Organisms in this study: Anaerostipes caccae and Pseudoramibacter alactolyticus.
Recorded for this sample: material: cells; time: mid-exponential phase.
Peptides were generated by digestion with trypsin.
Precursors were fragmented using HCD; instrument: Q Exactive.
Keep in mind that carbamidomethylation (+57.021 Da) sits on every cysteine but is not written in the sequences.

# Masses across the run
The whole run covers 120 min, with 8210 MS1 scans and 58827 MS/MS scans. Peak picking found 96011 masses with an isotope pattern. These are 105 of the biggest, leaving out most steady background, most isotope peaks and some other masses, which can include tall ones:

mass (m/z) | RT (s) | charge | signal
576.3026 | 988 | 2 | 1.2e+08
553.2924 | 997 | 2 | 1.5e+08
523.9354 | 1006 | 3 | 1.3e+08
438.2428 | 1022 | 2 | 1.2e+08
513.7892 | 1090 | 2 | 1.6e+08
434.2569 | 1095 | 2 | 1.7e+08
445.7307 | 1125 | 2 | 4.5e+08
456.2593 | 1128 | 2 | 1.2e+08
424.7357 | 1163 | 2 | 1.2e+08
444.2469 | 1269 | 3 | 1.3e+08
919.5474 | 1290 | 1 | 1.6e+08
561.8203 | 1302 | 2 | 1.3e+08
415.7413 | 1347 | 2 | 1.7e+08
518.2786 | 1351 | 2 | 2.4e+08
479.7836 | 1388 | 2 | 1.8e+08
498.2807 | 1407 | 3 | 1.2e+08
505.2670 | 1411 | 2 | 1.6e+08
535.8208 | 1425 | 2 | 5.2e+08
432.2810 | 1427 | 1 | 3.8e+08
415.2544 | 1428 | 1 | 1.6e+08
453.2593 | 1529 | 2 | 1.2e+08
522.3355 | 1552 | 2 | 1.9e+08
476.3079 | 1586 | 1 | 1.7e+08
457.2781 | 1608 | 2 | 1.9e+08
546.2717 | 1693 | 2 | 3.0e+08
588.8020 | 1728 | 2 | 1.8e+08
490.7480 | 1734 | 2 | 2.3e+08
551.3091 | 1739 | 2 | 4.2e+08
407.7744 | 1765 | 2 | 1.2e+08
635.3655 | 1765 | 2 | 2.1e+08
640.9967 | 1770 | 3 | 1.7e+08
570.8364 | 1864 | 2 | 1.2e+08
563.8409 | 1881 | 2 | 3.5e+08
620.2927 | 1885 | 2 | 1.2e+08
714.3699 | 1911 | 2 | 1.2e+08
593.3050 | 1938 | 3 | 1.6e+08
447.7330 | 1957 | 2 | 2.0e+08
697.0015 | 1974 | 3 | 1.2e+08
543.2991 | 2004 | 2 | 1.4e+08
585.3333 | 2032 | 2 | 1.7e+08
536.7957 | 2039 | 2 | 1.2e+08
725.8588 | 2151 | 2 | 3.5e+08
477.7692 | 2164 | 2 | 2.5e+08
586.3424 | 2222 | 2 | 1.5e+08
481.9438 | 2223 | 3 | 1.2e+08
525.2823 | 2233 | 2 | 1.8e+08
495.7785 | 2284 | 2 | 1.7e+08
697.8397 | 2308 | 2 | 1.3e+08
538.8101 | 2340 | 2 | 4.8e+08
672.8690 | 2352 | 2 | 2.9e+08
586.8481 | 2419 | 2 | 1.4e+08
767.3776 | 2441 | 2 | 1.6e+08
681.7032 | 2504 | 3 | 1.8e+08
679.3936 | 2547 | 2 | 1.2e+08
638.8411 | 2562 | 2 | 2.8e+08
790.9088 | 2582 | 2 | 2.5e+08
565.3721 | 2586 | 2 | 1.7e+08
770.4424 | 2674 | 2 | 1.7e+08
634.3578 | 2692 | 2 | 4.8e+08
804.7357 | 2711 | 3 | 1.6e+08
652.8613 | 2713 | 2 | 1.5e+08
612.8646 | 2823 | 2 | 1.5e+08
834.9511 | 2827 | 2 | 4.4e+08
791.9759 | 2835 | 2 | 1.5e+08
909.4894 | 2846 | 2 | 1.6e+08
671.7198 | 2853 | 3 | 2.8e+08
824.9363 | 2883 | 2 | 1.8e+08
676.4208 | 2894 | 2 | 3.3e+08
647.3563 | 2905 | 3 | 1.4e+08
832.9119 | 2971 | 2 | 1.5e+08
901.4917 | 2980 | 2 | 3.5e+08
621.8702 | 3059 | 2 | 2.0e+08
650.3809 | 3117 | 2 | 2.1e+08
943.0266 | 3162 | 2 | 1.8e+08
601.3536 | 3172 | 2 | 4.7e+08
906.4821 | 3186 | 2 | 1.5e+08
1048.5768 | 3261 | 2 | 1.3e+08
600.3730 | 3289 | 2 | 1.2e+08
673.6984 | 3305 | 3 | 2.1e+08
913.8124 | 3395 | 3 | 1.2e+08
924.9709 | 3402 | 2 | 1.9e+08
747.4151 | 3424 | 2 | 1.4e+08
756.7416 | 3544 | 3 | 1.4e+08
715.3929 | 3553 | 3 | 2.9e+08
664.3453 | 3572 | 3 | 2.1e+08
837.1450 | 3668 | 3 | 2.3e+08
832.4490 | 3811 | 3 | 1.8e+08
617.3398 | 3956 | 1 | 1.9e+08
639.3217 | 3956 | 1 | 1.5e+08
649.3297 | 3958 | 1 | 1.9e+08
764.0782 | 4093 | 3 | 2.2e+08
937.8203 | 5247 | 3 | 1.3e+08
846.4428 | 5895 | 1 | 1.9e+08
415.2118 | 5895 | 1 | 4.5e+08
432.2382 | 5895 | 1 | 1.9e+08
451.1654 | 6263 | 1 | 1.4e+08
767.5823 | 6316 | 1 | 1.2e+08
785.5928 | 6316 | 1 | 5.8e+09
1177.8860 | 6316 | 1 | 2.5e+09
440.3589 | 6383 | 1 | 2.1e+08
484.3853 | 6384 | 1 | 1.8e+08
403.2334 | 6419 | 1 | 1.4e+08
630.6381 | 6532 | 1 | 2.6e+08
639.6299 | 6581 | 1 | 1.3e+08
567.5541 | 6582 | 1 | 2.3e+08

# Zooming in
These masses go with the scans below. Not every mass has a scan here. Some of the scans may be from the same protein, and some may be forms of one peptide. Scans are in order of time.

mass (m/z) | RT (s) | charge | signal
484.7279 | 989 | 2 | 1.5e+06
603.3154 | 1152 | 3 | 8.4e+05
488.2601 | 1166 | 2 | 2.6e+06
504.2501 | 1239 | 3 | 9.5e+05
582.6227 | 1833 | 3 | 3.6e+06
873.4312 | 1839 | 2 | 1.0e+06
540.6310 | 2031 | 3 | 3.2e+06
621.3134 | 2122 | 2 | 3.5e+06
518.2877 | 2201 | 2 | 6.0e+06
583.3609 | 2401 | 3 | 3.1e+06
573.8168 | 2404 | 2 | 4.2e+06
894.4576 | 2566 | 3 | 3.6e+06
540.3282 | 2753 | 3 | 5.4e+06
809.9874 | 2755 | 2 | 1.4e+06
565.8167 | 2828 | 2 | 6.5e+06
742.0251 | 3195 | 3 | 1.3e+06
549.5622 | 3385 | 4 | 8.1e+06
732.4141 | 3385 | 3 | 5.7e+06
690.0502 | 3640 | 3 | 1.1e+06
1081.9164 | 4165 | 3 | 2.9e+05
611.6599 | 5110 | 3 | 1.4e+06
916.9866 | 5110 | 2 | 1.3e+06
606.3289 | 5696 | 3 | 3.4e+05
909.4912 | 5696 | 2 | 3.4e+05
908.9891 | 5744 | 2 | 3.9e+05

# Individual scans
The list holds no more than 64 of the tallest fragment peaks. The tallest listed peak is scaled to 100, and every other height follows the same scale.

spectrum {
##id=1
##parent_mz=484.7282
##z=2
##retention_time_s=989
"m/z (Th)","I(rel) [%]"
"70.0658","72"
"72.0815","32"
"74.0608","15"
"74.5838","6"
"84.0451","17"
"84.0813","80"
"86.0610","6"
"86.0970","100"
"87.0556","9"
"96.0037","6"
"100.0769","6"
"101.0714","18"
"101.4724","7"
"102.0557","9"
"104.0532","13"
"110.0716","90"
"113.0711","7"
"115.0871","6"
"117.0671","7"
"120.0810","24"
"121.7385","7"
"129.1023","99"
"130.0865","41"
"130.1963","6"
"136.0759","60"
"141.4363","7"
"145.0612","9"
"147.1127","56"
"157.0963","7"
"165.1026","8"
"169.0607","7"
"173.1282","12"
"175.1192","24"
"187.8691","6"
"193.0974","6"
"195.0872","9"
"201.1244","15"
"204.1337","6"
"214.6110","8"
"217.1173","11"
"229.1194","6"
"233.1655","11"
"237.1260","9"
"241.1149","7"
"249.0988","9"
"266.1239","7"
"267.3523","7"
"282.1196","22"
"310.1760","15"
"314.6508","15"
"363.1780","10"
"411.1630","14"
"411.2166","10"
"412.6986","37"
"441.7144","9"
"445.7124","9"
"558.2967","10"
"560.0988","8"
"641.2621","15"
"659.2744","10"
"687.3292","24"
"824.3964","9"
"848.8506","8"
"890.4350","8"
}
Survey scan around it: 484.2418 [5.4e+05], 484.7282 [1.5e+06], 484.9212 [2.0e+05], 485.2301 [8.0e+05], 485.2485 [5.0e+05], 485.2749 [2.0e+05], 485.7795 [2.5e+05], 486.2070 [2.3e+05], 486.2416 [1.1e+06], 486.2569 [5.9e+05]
Fragment assignments: y1 = 147.1127; y2 = 310.1760; y3 = 411.2166; y4 = 558.2967; y5 = 687.3292; y6 = 824.3964; y6 2+ = 412.6986; b2 = 145.0612; b3 = 282.1196; b4 = 411.1630; b6 = 659.2744; y1-H2O = 129.1023; y1-NH3 = 130.0865; b6-H2O = 641.2621; a2 = 117.0671; imm(T) = 74.0608; imm(E-H2O) = 84.0451; imm(K-NH3) = 84.0813; imm(E) = 102.0557; imm(H) = 110.0716; imm(F) = 120.0810; imm(Y) = 136.0759
Best candidate: SGHEFTYK (confidence 0.99)

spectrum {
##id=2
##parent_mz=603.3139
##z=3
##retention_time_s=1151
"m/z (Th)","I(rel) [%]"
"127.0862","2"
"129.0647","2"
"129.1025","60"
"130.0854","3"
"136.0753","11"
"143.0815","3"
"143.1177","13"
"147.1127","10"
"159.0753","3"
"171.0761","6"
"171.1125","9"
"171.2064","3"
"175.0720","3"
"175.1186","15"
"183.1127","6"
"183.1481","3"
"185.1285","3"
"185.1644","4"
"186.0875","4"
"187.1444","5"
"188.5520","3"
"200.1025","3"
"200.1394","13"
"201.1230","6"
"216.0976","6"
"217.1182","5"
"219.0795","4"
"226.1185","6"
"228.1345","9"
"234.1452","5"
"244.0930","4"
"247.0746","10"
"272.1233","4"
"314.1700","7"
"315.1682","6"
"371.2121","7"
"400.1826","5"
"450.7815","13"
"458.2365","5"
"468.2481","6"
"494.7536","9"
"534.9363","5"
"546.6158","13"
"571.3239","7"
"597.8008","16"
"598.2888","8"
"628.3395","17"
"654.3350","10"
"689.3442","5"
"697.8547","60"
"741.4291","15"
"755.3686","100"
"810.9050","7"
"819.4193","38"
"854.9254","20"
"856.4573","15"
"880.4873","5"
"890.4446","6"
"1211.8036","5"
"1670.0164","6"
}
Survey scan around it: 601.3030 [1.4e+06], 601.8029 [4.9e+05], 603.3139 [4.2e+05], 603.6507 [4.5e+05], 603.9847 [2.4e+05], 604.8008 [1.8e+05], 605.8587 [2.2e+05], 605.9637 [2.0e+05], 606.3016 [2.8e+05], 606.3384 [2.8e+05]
Fragment assignments: y1 = 175.1186; y9 2+ = 597.8008; y10 2+ = 654.3350; y11 2+ = 697.8547; y12 2+ = 755.3686; y13 2+ = 819.4193; y13 3+ = 546.6158; y14 2+ = 854.9254; b2 = 171.1125; y11-NH3 2+ = 689.3442; y13-NH3 2+ = 810.9050; a2 = 143.1177; SL-H2O internal = 183.1127; AK internal = 200.1394; SL internal = 201.1230; NE-CO internal = 216.0976; NE internal = 244.0930; AKD internal = 315.1682; imm(Y) = 136.0753
Best candidate: VAKDSLTYNENEIRR (confidence 0.98)

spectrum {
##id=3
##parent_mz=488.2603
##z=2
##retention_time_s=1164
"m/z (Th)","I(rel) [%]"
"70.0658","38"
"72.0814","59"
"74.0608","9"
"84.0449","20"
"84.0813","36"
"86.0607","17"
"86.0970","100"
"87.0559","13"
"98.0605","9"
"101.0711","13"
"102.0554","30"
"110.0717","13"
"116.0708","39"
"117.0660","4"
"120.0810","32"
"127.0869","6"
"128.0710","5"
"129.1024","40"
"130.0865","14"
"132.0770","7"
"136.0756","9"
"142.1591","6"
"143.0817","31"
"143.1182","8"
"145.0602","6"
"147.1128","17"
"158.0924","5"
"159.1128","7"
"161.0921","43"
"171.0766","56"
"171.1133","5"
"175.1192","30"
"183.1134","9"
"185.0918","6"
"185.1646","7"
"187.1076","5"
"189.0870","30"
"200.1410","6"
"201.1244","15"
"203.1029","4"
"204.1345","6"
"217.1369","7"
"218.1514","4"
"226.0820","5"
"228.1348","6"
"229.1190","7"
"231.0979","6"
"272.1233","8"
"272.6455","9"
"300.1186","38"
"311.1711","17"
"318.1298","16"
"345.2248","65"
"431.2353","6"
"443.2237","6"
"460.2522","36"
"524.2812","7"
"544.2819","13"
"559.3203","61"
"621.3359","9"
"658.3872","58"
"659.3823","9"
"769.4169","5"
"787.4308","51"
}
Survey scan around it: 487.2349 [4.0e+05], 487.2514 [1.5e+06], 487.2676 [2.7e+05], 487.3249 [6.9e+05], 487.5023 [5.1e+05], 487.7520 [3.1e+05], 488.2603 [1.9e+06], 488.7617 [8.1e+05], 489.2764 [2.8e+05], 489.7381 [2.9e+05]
Fragment assignments: y1 = 175.1192; y3 = 345.2248; y4 = 460.2522; y5 = 559.3203; y6 = 658.3872; y7 = 787.4308; b2 = 189.0870; b3 = 318.1298; y1-NH3 = 158.0924; y4-NH3 = 443.2237; y7-H2O = 769.4169; b2-H2O = 171.0766; b3-H2O = 300.1186; a2 = 161.0921; GI-CO internal = 143.1182; GI internal = 171.1133; EV-CO internal = 201.1244; TE-CO internal = 203.1029; EV internal = 229.1190; TE internal = 231.0979; VDG internal = 272.1233; imm(V) = 72.0814; imm(T) = 74.0608; imm(E-H2O) = 84.0449; imm(L/I) = 86.0970; imm(E) = 102.0554
Best candidate: STEVVDGIR (confidence 0.99)

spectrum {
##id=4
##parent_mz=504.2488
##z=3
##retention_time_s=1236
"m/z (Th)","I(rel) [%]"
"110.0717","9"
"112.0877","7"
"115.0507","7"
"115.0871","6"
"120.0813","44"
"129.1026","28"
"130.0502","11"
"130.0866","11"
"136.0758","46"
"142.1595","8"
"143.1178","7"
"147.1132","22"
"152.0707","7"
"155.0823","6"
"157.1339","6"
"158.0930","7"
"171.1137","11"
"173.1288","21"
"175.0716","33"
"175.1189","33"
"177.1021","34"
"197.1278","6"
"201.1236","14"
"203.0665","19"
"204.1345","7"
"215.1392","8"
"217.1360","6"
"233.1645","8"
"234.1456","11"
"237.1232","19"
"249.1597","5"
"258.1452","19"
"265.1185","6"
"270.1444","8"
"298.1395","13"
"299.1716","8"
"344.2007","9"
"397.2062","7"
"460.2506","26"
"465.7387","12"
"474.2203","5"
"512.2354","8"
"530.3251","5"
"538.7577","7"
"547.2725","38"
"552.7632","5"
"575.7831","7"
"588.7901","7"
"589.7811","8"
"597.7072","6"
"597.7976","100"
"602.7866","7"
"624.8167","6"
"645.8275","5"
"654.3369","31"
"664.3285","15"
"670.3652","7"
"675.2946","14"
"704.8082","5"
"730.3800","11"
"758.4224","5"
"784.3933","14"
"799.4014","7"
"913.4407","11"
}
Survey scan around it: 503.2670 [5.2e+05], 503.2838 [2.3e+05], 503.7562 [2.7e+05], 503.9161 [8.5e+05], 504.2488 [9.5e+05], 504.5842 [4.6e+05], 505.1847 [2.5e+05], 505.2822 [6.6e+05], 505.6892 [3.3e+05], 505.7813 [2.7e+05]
Fragment assignments: y1 = 175.1189; y5 2+ = 344.2007; y7 2+ = 465.7387; y8 2+ = 547.2725; y9 2+ = 597.7976; y10 2+ = 654.3369; b2 = 203.0665; y1-NH3 = 158.0930; y5-NH3 = 670.3652; y6-NH3 = 799.4014; y7-NH3 = 913.4407; y8-NH3 2+ = 538.7577; y9-H2O 2+ = 588.7901; y10-NH3 2+ = 645.8275; b3-H2O = 298.1395; a2 = 175.0716; SL-CO internal = 173.1288; LT-H2O internal = 197.1278; SL internal = 201.1236; LT internal = 215.1392; TY-CO internal = 237.1232; TY internal = 265.1185; imm(R-NH3) = 112.0877; imm(Y) = 136.0758
Best candidate: DSLTYNENEIRR as its M+1 isotope (confidence 0.99)

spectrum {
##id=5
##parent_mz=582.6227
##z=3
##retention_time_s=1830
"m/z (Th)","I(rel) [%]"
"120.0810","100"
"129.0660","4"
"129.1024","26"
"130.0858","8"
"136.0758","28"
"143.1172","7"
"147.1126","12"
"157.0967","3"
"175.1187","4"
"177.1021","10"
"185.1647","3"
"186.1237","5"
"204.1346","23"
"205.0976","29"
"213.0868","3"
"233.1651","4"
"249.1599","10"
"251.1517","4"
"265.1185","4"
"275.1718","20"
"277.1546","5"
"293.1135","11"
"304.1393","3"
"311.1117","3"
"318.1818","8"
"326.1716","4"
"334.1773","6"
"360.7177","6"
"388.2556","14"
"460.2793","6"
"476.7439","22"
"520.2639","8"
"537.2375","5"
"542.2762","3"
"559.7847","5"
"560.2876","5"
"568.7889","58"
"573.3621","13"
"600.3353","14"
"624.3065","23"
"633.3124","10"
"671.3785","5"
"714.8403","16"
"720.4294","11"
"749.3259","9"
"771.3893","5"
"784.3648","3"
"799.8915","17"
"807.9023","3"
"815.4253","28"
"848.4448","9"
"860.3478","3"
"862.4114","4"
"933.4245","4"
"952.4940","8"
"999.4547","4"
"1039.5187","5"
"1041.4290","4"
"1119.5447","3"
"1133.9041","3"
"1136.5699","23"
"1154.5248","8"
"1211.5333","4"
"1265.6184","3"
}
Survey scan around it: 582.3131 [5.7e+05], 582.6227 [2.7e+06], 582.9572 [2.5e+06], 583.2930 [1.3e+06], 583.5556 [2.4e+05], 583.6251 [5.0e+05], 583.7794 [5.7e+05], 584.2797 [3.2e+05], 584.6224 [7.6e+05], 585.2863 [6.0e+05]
Fragment assignments: y1 = 147.1126; y2 = 204.1346; y3 = 275.1718; y4 = 388.2556; y6 = 600.3353; y7 = 671.3785; y9 = 815.4253; y10 = 952.4940; y10 2+ = 476.7439; y11 = 1039.5187; y11 2+ = 520.2639; y12 = 1136.5699; y12 2+ = 568.7889; y13 = 1265.6184; y13 2+ = 633.3124; y14 2+ = 714.8403; y15 2+ = 771.3893; y16 2+ = 799.8915; b2 = 205.0976; b3 = 318.1818; y1-H2O = 129.1024; y1-NH3 = 130.0858; y2-H2O = 186.1237; y12-NH3 = 1119.5447; y12-H2O 2+ = 559.7847; y13-H2O 2+ = 624.3065; a2 = 177.1021; AG internal = 129.0660; PD internal = 213.0868; LY-CO internal = 249.1599; YE-CO internal = 265.1185; LY internal = 277.1546; YE internal = 293.1135; PDI internal = 326.1716; GLY internal = 334.1773; imm(F) = 120.0810; imm(Y) = 136.0758; y12-H2O 2+ isotope = 560.2876
Best candidate: FGLYEPSHGSAPDIAGK (confidence 0.99)

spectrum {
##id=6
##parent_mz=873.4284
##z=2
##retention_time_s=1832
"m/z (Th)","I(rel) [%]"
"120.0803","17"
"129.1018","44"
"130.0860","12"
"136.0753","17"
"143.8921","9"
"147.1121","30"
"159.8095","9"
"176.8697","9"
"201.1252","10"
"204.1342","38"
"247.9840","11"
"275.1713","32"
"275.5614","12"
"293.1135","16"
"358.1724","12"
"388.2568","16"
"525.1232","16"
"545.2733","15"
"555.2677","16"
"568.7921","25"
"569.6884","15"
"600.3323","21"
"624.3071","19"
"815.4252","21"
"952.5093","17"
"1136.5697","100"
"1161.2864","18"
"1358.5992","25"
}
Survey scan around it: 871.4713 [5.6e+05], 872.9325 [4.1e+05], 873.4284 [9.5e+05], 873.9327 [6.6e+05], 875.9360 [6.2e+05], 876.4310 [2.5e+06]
The same neutral mass as scan 5, in a different charge state and at about the same time. The peaks in common include scan 5's y1, y2, y3, y4, y6, y9, y12 and y12 2+.
Fragment assignments: y1 = 147.1121; y2 = 204.1342; y3 = 275.1713; y4 = 388.2568; y6 = 600.3323; y9 = 815.4252; y12 = 1136.5697; y12 2+ = 568.7921; b13 = 1358.5992; y1-H2O = 129.1018; y1-NH3 = 130.0860; y13-H2O 2+ = 624.3071; YE internal = 293.1135; imm(F) = 120.0803; imm(Y) = 136.0753
Best candidate: FGLYEPSHGSAPDIAGK (confidence 0.90)

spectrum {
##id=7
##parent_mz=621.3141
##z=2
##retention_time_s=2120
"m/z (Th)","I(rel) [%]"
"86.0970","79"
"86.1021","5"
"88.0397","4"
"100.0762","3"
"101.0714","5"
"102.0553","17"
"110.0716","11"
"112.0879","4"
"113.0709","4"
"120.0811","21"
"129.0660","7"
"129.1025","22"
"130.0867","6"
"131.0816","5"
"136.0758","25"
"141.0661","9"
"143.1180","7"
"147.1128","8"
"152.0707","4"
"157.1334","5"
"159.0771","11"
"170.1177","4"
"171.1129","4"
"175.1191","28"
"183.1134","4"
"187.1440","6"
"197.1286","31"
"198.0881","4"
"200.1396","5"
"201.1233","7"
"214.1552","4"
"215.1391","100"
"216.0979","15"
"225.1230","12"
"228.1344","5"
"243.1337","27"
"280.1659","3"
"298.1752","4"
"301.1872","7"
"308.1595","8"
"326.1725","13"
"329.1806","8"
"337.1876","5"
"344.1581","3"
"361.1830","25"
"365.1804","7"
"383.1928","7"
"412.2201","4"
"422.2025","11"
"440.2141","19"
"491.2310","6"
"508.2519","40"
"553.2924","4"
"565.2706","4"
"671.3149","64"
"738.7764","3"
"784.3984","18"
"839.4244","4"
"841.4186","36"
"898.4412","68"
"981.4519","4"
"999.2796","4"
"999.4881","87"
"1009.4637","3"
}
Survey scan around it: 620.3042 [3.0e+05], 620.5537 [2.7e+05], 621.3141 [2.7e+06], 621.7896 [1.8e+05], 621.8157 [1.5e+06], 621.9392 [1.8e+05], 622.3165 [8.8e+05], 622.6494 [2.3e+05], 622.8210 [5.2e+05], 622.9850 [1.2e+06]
Fragment assignments: y1 = 175.1191; y3 = 361.1830; y4 = 508.2519; y5 = 671.3149; y6 = 784.3984; y7 = 841.4186; y8 = 898.4412; y9 = 999.4881; b2 = 243.1337; y3-NH3 = 344.1581; b2-H2O = 225.1230; b3-H2O = 326.1725; b4-H2O = 383.1928; b5-H2O = 440.2141; b6-H2O = 553.2924; a1 = 102.0553; a2 = 215.1391; TG-CO internal = 131.0816; TG-H2O internal = 141.0661; GL-CO internal = 143.1180; TG internal = 159.0771; GL internal = 171.1129; TGG-H2O internal = 198.0881; TGG internal = 216.0979; GGL internal = 228.1344; LTGG internal = 329.1806; imm(L/I) = 86.0970; imm(R-NH3) = 112.0879; imm(F) = 120.0811; imm(Y) = 136.0758
Best candidate: ELTGGLYFGER (confidence 0.99)

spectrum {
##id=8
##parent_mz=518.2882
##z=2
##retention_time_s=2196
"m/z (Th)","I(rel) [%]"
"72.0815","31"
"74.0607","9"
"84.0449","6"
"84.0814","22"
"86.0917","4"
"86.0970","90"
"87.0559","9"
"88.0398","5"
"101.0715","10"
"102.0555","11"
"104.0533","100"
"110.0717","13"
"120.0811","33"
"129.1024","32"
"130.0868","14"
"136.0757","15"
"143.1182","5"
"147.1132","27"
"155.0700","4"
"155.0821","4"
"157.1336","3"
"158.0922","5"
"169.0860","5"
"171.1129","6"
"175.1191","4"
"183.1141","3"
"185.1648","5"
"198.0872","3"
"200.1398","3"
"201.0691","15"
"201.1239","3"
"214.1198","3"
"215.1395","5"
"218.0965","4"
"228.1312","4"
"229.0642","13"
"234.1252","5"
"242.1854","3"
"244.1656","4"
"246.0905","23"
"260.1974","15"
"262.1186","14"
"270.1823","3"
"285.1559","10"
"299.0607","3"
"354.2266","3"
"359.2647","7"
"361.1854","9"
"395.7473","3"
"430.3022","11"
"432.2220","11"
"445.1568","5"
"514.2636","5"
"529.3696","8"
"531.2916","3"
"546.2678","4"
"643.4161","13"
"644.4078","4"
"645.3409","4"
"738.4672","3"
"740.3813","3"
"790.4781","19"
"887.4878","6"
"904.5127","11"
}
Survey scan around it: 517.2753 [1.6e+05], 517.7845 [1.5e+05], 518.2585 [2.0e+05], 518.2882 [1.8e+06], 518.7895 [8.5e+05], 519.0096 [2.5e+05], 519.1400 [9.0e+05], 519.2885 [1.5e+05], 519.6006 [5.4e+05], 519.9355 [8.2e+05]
Fragment assignments: y1 = 147.1132; y2 = 260.1974; y3 = 359.2647; y4 = 430.3022; y5 = 529.3696; y6 = 643.4161; y7 = 790.4781; y7 2+ = 395.7473; y8 = 904.5127; b2 = 246.0905; y1-H2O = 129.1024; y1-NH3 = 130.0868; y2-H2O = 242.1854; y8-NH3 = 887.4878; b2-NH3 = 229.0642; a2 = 218.0965; VA-CO internal = 143.1182; VA internal = 171.1129; NV internal = 214.1198; NF-CO internal = 234.1252; NF internal = 262.1186; VAV internal = 270.1823; NVA internal = 285.1559; FNV internal = 361.1854; FNVA internal = 432.2220; imm(V) = 72.0815; imm(K-NH3) = 84.0814; imm(L/I) = 86.0970; imm(N) = 87.0559; imm(M) = 104.0533; imm(F) = 120.0811
Best candidate: MNFNVAVIK (confidence 0.99)

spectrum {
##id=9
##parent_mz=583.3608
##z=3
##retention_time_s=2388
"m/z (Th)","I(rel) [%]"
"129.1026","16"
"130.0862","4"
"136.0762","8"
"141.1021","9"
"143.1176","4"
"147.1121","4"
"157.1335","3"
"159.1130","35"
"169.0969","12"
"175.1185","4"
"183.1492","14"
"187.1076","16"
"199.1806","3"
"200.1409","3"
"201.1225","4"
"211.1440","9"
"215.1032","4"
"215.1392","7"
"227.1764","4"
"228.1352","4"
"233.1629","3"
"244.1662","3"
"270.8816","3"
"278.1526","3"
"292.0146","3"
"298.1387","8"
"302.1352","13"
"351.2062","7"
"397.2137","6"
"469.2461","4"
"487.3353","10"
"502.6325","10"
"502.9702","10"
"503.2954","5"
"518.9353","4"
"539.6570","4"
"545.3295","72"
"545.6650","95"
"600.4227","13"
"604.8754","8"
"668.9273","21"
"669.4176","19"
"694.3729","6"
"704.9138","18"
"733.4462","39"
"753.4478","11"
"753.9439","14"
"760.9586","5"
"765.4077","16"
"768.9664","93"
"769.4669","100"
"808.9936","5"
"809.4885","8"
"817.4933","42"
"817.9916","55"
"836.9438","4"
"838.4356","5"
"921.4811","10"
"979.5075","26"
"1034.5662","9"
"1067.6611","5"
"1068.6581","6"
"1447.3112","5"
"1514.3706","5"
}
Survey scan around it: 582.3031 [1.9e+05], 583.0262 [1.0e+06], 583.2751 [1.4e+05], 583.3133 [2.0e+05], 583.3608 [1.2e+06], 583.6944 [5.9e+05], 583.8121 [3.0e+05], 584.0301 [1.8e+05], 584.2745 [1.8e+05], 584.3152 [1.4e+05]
Fragment assignments: y1 = 147.1121; y4 = 487.3353; y5 = 600.4227; y10 = 1067.6611; y12 2+ = 668.9273; y13 2+ = 733.4462; y14 2+ = 768.9664; y15 2+ = 817.4933; y15 3+ = 545.3295; b2 = 211.1440; b10 = 1034.5662; y1-H2O = 129.1026; y1-NH3 = 130.0862; y3-NH3 2+ = 200.1409; a2 = 183.1492; PAE internal = 298.1387; y15 3+ isotope = 545.6650; y14 2+ isotope = 769.4669; y15 2+ isotope = 817.9916; y10 isotope = 1068.6581
Best candidate: LPAELRPEAGLLALRK as its M+1 isotope (confidence 0.99)

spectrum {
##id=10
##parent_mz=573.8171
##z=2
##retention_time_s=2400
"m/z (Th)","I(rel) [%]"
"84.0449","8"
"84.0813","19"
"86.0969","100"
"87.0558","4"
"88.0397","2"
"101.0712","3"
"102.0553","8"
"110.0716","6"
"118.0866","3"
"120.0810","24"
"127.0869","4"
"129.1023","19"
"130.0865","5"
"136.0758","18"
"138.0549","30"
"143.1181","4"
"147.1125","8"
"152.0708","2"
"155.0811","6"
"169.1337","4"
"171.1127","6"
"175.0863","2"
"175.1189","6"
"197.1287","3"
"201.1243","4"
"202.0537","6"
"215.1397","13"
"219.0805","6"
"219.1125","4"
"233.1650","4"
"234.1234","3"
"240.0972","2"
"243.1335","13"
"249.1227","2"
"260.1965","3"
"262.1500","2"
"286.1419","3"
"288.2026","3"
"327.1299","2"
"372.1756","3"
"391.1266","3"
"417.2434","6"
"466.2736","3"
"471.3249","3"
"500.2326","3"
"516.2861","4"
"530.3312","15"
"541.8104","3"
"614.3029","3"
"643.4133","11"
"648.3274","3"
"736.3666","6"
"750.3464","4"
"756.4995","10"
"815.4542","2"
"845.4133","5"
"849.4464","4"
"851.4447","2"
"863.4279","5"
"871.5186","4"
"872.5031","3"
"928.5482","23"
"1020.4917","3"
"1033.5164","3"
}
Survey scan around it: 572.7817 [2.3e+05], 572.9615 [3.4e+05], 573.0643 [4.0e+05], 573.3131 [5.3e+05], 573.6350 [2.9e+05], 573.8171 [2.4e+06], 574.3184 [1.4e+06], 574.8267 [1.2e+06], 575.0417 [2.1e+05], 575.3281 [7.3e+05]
Fragment assignments: y2 = 288.2026; y3 = 417.2434; y4 = 530.3312; y5 = 643.4133; y6 = 756.4995; y7 = 871.5186; y8 = 928.5482; b2 = 219.0805; b4 = 391.1266; b2-CH4SO = 155.0811; b4-CH4SO = 327.1299; p-CH4SO 2+ = 541.8104; GDL internal = 286.1419; imm(E-H2O) = 84.0449; imm(L/I) = 86.0969; imm(D) = 88.0397; imm(E) = 102.0553
Best candidate: AM(+15.99)GDLIIERI (confidence 0.99)

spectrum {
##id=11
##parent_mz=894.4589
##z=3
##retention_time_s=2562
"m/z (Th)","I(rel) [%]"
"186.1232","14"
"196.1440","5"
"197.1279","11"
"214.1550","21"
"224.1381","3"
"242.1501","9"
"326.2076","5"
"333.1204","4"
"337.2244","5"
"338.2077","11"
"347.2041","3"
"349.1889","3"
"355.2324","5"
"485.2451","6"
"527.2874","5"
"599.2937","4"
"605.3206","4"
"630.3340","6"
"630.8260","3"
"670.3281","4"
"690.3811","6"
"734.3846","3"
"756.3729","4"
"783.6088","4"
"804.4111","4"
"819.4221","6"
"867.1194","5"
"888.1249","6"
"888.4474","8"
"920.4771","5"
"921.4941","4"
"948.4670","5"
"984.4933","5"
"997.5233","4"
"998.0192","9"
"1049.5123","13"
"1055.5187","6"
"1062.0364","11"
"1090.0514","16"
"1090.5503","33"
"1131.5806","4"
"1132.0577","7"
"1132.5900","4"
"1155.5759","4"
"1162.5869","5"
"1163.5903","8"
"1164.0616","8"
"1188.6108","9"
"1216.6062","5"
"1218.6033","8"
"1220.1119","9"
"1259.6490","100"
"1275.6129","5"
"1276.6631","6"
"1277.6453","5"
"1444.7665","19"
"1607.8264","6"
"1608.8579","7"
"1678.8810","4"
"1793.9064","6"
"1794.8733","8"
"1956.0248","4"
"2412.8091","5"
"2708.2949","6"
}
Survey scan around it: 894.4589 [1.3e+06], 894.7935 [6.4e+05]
Fragment assignments: y3 = 347.2041; y6 = 690.3811; y7 = 819.4221; y8 = 948.4670; y9 = 1049.5123; y10 = 1162.5869; y11 = 1259.6490; y11 2+ = 630.3340; y13 = 1444.7665; y14 = 1607.8264; y14 2+ = 804.4111; y15 = 1678.8810; y16 = 1793.9064; y18 2+ = 997.5233; y21 2+ = 1090.0514; y23 2+ = 1220.1119; y24 2+ = 1276.6631; b2 = 242.1501; b3 = 355.2324; b2-H2O = 224.1381; b3-H2O = 337.2244; b3-NH3 = 338.2077; b4-NH3 = 485.2451; b6-NH3 = 599.2937; b7-NH3 = 670.3281; b8-H2O = 756.3729; b10-H2O = 984.4933; b11-H2O = 1055.5187; b12-H2O = 1218.6033; b13-H2O = 1275.6129; a2 = 214.1550; p-H2O 3+ = 888.1249; p-NH3 3+ = 888.4474; GK internal = 186.1232; M(+15.99)GGA internal = 333.1204; YGK internal = 349.1889; y18 2+ isotope = 998.0192; y21 2+ isotope = 1090.5503; y10 isotope = 1163.5903
Best candidate: QILM(+15.99)GGASIDAYGKPLTEETLETAR as its M+1 isotope (confidence 0.99)

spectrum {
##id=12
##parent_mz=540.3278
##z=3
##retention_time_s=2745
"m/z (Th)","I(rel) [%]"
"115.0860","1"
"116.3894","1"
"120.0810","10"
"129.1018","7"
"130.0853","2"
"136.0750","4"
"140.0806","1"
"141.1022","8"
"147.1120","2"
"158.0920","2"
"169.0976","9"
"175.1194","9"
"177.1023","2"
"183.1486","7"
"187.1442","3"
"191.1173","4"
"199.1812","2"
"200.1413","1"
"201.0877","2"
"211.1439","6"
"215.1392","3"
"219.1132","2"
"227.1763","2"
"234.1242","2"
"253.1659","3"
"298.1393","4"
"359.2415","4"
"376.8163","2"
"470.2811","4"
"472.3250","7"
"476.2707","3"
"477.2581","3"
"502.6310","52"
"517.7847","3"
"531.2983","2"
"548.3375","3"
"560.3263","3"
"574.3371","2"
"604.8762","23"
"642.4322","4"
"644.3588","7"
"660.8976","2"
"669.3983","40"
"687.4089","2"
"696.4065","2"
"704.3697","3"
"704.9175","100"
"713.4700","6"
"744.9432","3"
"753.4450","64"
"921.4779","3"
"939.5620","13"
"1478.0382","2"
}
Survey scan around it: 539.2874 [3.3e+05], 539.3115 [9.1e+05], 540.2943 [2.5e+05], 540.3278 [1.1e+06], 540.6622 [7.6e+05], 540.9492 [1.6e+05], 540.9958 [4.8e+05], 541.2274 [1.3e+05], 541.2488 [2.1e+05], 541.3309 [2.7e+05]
Fragment assignments: y1 = 175.1194; y3 = 359.2415; y4 = 472.3250; y6 = 642.4322; y7 = 713.4700; y9 = 939.5620; y9 2+ = 470.2811; y10 2+ = 548.3375; y11 2+ = 604.8762; y12 2+ = 669.3983; y13 2+ = 704.9175; y14 2+ = 753.4450; y14 3+ = 502.6310; b2 = 211.1439; b10 2+ = 517.7847; b11 2+ = 574.3371; y1-NH3 = 158.0920; y13-NH3 2+ = 696.4065; y14-NH3 2+ = 744.9432; a2 = 183.1486; PA-CO internal = 141.1022; PA internal = 169.0976; LL-CO internal = 199.1812; AE internal = 201.0877; LL internal = 227.1763; PAE internal = 298.1393
Best candidate: LPAELRPEAGLLALR (confidence 0.99)

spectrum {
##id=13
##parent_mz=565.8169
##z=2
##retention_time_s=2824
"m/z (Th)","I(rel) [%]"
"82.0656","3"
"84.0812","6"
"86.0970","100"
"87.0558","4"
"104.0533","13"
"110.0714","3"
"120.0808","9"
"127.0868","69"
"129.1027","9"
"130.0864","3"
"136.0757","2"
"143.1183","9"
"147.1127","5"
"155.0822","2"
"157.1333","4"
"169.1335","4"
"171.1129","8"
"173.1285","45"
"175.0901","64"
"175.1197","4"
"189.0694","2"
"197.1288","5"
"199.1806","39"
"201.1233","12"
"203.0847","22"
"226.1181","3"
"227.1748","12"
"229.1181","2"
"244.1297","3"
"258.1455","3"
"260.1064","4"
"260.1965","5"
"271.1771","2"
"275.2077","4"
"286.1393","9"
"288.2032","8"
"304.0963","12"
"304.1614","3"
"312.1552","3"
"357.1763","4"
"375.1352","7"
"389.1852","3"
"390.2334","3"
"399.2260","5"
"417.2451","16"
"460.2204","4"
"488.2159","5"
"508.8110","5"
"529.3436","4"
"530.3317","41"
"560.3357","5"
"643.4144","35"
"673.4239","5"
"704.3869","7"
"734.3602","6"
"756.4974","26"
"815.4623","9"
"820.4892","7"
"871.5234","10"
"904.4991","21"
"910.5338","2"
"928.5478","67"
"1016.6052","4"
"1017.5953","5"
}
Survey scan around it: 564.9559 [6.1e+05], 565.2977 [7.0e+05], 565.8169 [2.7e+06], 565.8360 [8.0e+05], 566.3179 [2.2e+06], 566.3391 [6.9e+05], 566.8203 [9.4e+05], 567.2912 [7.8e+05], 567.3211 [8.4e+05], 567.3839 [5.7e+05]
Compared with scan 10, the neutral mass is about 16.00 Da lighter. The peaks in common include that scan's y2, y3, y4, y5, y6, y7 and y8. Shifted by that mass: that scan's b2 to 203.0847, b4 to 375.1352.
Fragment assignments: y2 = 288.2032; y3 = 417.2451; y4 = 530.3317; y5 = 643.4144; y6 = 756.4974; y7 = 871.5234; y8 = 928.5478; b2 = 203.0847; b3 = 260.1064; b4 = 375.1352; b5 = 488.2159; y2-NH3 = 271.1771; y8-H2O = 910.5338; a2 = 175.0901; a5 = 460.2204; MG internal = 189.0694; LI-CO internal = 199.1806; DL-CO internal = 201.1233; LI internal = 227.1748; DL internal = 229.1181; GDL internal = 286.1393; MGD internal = 304.0963; GDLI internal = 399.2260; imm(L/I) = 86.0970; imm(M) = 104.0533
Best candidate: AMGDLIIERI (confidence 0.99)

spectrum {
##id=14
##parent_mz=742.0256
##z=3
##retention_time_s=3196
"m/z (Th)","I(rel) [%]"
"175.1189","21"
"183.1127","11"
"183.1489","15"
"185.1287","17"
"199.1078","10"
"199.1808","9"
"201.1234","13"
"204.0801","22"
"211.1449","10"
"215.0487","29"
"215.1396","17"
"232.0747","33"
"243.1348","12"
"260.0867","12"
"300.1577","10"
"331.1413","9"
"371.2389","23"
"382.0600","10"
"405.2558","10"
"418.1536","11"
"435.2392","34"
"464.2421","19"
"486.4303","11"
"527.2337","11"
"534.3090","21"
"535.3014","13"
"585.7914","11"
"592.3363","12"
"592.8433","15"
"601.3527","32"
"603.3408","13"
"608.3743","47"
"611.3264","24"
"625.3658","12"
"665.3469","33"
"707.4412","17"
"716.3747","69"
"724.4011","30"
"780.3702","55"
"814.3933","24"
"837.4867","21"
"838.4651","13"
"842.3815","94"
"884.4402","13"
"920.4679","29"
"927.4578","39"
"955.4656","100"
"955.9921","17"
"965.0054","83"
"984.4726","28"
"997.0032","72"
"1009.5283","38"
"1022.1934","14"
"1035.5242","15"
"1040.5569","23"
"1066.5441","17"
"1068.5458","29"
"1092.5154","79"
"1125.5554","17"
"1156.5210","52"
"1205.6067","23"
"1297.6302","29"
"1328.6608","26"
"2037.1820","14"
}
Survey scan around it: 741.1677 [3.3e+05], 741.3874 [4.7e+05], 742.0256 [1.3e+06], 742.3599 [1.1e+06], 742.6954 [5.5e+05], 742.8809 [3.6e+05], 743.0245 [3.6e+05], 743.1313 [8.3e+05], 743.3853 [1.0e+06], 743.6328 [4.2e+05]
Fragment assignments: y1 = 175.1189; y3 = 435.2392; y4 = 534.3090; y5 = 665.3469; y6 = 780.3702; y7 = 927.4578; y8 = 984.4726; y10 = 1156.5210; y17 2+ = 997.0032; b2 = 232.0747; b7 = 842.3815; b8 = 955.4656; b9 = 1068.5458; b10 = 1125.5554; b12 = 1297.6302; y3-CH4SO = 371.2389; y5-CH4SO = 601.3527; y6-CH4SO = 716.3747; y8-CH4SO = 920.4679; y10-CH4SO = 1092.5154; a2 = 204.0801; a9 = 1040.5569; PL-CO internal = 183.1489; PL internal = 211.1449; EI-CO internal = 215.1396; EI internal = 243.1348; PLRDEI internal = 724.4011
Best candidate: ACPLRDEIIGDGFDMVIM(+15.99)R (confidence 0.99)

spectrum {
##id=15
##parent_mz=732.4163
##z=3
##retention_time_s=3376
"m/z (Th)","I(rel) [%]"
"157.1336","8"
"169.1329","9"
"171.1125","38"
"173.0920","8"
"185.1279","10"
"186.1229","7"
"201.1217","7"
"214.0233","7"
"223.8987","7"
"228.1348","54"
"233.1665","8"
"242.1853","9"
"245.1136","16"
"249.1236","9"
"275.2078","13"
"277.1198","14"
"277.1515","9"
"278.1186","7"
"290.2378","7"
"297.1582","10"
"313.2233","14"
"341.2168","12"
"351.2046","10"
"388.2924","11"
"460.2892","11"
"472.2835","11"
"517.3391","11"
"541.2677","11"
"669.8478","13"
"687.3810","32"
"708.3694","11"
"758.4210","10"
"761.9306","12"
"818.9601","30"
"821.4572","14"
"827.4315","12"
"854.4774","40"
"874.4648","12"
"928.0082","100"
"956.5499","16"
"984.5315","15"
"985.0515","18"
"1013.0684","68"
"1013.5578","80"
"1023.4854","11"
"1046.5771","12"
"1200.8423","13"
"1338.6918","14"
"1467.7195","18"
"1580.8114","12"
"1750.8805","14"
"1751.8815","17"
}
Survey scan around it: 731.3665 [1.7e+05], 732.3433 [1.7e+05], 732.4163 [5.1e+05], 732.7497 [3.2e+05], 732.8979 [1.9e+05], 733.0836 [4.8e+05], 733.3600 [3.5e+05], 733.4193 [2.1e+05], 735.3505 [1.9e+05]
Fragment assignments: y2 = 275.2078; y3 = 388.2924; y4 = 517.3391; y12 2+ = 761.9306; y13 2+ = 818.9601; y14 2+ = 854.4774; y15 2+ = 928.0082; y17 2+ = 1013.0684; b2 = 171.1125; b3 = 228.1348; b4 = 341.2168; a4 = 313.2233; LK internal = 242.1853
Best candidate: GLGLFANIRPAYLYEELKK (confidence 0.99)

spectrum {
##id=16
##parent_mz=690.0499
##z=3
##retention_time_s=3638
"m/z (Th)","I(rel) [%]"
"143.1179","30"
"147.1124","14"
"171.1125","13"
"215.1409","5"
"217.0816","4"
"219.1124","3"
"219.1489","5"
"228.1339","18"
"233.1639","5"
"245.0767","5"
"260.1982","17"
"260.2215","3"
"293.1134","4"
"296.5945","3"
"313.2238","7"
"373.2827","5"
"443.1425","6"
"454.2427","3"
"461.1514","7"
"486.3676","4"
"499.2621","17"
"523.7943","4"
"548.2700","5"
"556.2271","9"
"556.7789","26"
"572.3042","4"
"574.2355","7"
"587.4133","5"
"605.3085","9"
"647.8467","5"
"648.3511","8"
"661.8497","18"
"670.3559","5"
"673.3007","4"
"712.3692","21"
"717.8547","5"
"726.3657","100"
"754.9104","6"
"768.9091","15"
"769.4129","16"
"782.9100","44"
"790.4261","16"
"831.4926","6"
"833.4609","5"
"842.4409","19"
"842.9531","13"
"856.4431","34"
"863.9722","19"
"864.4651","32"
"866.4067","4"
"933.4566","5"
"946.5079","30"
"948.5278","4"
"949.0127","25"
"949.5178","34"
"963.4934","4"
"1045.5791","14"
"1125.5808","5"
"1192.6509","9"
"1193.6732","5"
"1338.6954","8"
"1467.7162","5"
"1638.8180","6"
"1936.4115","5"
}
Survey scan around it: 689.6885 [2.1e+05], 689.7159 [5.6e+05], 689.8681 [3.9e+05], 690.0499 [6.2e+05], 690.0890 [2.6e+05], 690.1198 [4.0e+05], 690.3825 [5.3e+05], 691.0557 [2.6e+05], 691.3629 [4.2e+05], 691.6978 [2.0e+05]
Fragment assignments: y1 = 147.1124; y2 = 260.1982; y9 = 1125.5808; y12 2+ = 754.9104; y13 2+ = 790.4261; y16 2+ = 949.0127; b2 = 171.1125; b3 = 228.1339; a2 = 143.1179; y16 2+ isotope = 949.5178
Best candidate: GLGLFANIRPAYLYEELK as its M+1 isotope (confidence 0.90)

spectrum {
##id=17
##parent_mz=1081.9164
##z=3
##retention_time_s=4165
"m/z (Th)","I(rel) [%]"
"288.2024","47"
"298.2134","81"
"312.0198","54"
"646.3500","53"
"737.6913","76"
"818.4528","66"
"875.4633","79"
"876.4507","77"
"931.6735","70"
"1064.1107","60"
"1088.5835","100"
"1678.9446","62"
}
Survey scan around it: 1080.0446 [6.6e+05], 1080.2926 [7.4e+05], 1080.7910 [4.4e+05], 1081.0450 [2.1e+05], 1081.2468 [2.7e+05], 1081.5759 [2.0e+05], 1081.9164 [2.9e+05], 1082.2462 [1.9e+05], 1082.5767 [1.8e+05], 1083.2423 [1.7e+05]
Fragment assignments: y7 = 646.3500; y9 = 818.4528; y10 = 875.4633; y13 = 1088.5835; b3 = 298.2134
Best candidate: VVVLPNLYGDIITDEAAELQGGVGTAGSANIGK as its M+2 isotope (confidence 0.55)

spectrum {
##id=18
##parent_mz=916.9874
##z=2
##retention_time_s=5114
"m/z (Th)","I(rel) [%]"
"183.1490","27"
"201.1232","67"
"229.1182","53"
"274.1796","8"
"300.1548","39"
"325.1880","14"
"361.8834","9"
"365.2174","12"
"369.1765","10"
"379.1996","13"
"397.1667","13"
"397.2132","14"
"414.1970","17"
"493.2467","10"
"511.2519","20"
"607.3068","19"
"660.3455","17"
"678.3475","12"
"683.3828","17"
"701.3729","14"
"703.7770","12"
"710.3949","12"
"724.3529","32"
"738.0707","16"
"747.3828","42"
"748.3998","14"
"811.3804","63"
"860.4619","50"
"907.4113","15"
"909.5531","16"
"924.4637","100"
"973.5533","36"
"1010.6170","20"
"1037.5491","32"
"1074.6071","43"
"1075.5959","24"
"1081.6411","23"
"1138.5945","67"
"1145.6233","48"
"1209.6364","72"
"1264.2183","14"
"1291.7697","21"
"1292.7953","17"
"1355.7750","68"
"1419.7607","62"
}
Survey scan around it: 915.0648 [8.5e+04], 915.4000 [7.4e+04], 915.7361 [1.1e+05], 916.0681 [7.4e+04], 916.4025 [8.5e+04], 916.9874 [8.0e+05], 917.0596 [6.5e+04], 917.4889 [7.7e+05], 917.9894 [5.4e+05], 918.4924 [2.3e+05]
Fragment assignments: y6 = 724.3529; y7 = 811.3804; y8 = 924.4637; y9 = 1037.5491; y10 = 1138.5945; y11 = 1209.6364; y13 = 1419.7607; y13 2+ = 710.3949; b2 = 229.1182; b3 = 300.1548; b4 = 414.1970; b5 = 511.2519; y6-CH4SO = 660.3455; y7-CH4SO = 747.3828; y8-CH4SO = 860.4619; y9-CH4SO = 973.5533; y13-CH4SO = 1355.7750; b4-NH3 = 397.1667; b5-H2O = 493.2467; b6-NH3 = 607.3068; b7-NH3 = 678.3475; a2 = 201.1232; NPI internal = 325.1880
Best candidate: DIANPIATILSAAM(+15.99)M(+15.99)LR (confidence 0.99)

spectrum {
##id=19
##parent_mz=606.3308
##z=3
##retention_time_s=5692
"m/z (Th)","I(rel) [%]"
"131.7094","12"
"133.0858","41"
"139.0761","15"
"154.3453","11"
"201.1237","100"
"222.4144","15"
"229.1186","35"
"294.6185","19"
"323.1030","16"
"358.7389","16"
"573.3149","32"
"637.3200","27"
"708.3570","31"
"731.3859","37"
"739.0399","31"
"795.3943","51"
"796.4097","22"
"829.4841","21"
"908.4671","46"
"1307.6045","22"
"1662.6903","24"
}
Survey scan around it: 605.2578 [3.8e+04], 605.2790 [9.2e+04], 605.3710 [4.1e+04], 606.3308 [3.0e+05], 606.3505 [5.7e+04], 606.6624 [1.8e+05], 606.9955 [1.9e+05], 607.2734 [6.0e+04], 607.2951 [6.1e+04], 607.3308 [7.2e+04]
Fragment assignments: y5 = 637.3200; y6 = 708.3570; y7 = 795.3943; y8 = 908.4671; b2 = 229.1186; b8 = 796.4097; y7-CH4SO = 731.3859; a2 = 201.1237
Best candidate: DIANPIATILSAAMM(+15.99)LR (confidence 0.45); DIANPIATILSAAM(+15.99)MLR (confidence 0.45)
Positional isomers that this scan does not fully resolve.

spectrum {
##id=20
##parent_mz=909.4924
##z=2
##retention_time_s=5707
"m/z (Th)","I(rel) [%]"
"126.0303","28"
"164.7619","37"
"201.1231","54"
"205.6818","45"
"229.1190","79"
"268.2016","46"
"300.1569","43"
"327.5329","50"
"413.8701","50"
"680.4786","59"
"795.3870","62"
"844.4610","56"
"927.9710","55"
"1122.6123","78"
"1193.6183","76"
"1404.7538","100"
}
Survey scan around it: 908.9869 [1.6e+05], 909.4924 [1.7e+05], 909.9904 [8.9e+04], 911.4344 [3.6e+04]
Fragment assignments: y7 = 795.3870; y10 = 1122.6123; b2 = 229.1190; b3 = 300.1569; a2 = 201.1231
Best candidate: DIANPIATILSAAMM(+15.99)LR as its M+1 isotope (confidence 0.45); DIANPIATILSAAM(+15.99)MLR as its M+1 isotope (confidence 0.45)
Positional isomers that this scan does not fully resolve.

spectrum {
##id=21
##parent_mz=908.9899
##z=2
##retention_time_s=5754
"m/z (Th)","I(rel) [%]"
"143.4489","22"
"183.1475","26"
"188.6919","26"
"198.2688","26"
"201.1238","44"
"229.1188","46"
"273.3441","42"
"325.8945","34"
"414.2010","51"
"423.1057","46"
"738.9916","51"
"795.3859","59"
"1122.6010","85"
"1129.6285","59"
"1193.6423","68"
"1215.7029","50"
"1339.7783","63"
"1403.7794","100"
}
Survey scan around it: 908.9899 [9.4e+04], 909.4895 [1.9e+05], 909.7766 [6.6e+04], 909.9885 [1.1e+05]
Fragment assignments: y7 = 795.3859; y10 = 1122.6010; y11 = 1193.6423; y13 = 1403.7794; b2 = 229.1188; b4 = 414.2010; y13-CH4SO = 1339.7783; a2 = 201.1238
Best candidate: DIANPIATILSAAMM(+15.99)LR (confidence 0.50); DIANPIATILSAAM(+15.99)MLR (confidence 0.40)
Positional isomers that this scan does not fully resolve.

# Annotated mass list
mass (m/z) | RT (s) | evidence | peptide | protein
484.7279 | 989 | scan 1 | SGHEFTYK | leuB
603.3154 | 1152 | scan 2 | VAKDSLTYNENEIRR | leuB
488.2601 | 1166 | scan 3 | STEVVDGIR | leuB
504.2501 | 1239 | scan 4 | DSLTYNENEIRR as its M+1 isotope | leuB
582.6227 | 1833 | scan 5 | FGLYEPSHGSAPDIAGK | leuB
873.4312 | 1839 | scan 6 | FGLYEPSHGSAPDIAGK | leuB
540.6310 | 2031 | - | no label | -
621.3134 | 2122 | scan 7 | ELTGGLYFGER | leuB
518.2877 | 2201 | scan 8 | MNFNVAVIK | leuB
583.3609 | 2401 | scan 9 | LPAELRPEAGLLALRK as its M+1 isotope | leuB
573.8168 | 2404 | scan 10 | AM(+15.99)GDLIIERI | leuB
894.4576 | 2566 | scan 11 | QILM(+15.99)GGASIDAYGKPLTEETLETAR as its M+1 isotope | leuB
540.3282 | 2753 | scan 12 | LPAELRPEAGLLALR | leuB
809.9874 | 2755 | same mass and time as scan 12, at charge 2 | LPAELRPEAGLLALR | leuB
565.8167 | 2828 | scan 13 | AMGDLIIERI | leuB
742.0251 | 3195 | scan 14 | ACPLRDEIIGDGFDMVIM(+15.99)R | leuB
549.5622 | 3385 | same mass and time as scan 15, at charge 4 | GLGLFANIRPAYLYEELKK | leuB
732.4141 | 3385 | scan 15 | GLGLFANIRPAYLYEELKK | leuB
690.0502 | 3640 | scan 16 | GLGLFANIRPAYLYEELK as its M+1 isotope | leuB
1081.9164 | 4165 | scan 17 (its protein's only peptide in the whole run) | VVVLPNLYGDIITDEAAELQGGVGTAGSANIGK as its M+2 isotope (uncertain) | Dehydrogenase, isocitrate/isopropylmalate family (E6MFI4), if the peptide is right (rests on one peptide)
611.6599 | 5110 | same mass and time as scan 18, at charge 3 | DIANPIATILSAAM(+15.99)M(+15.99)LR | leuB
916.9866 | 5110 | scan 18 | DIANPIATILSAAM(+15.99)M(+15.99)LR | leuB
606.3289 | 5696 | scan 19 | DIANPIATILSAAMM(+15.99)LR (site uncertain) | leuB
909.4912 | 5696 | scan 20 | DIANPIATILSAAMM(+15.99)LR as its M+1 isotope (site uncertain) | leuB
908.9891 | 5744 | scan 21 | DIANPIATILSAAMM(+15.99)LR (site uncertain) | leuB

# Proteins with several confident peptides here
- Scans 1, 2, 3, 4, 5, 6, 7, 8, 9, 10, 11, 12, 13, 14, 15, 16, 18, 19, 20 and 21: 15 peptides of 3-isopropylmalate dehydrogenase (leuB, B0MCE2, Anaerostipes caccae). These scans cover residues 1-9, 32-64, 86-174, 277-310 and 351-360 of its 360 residues.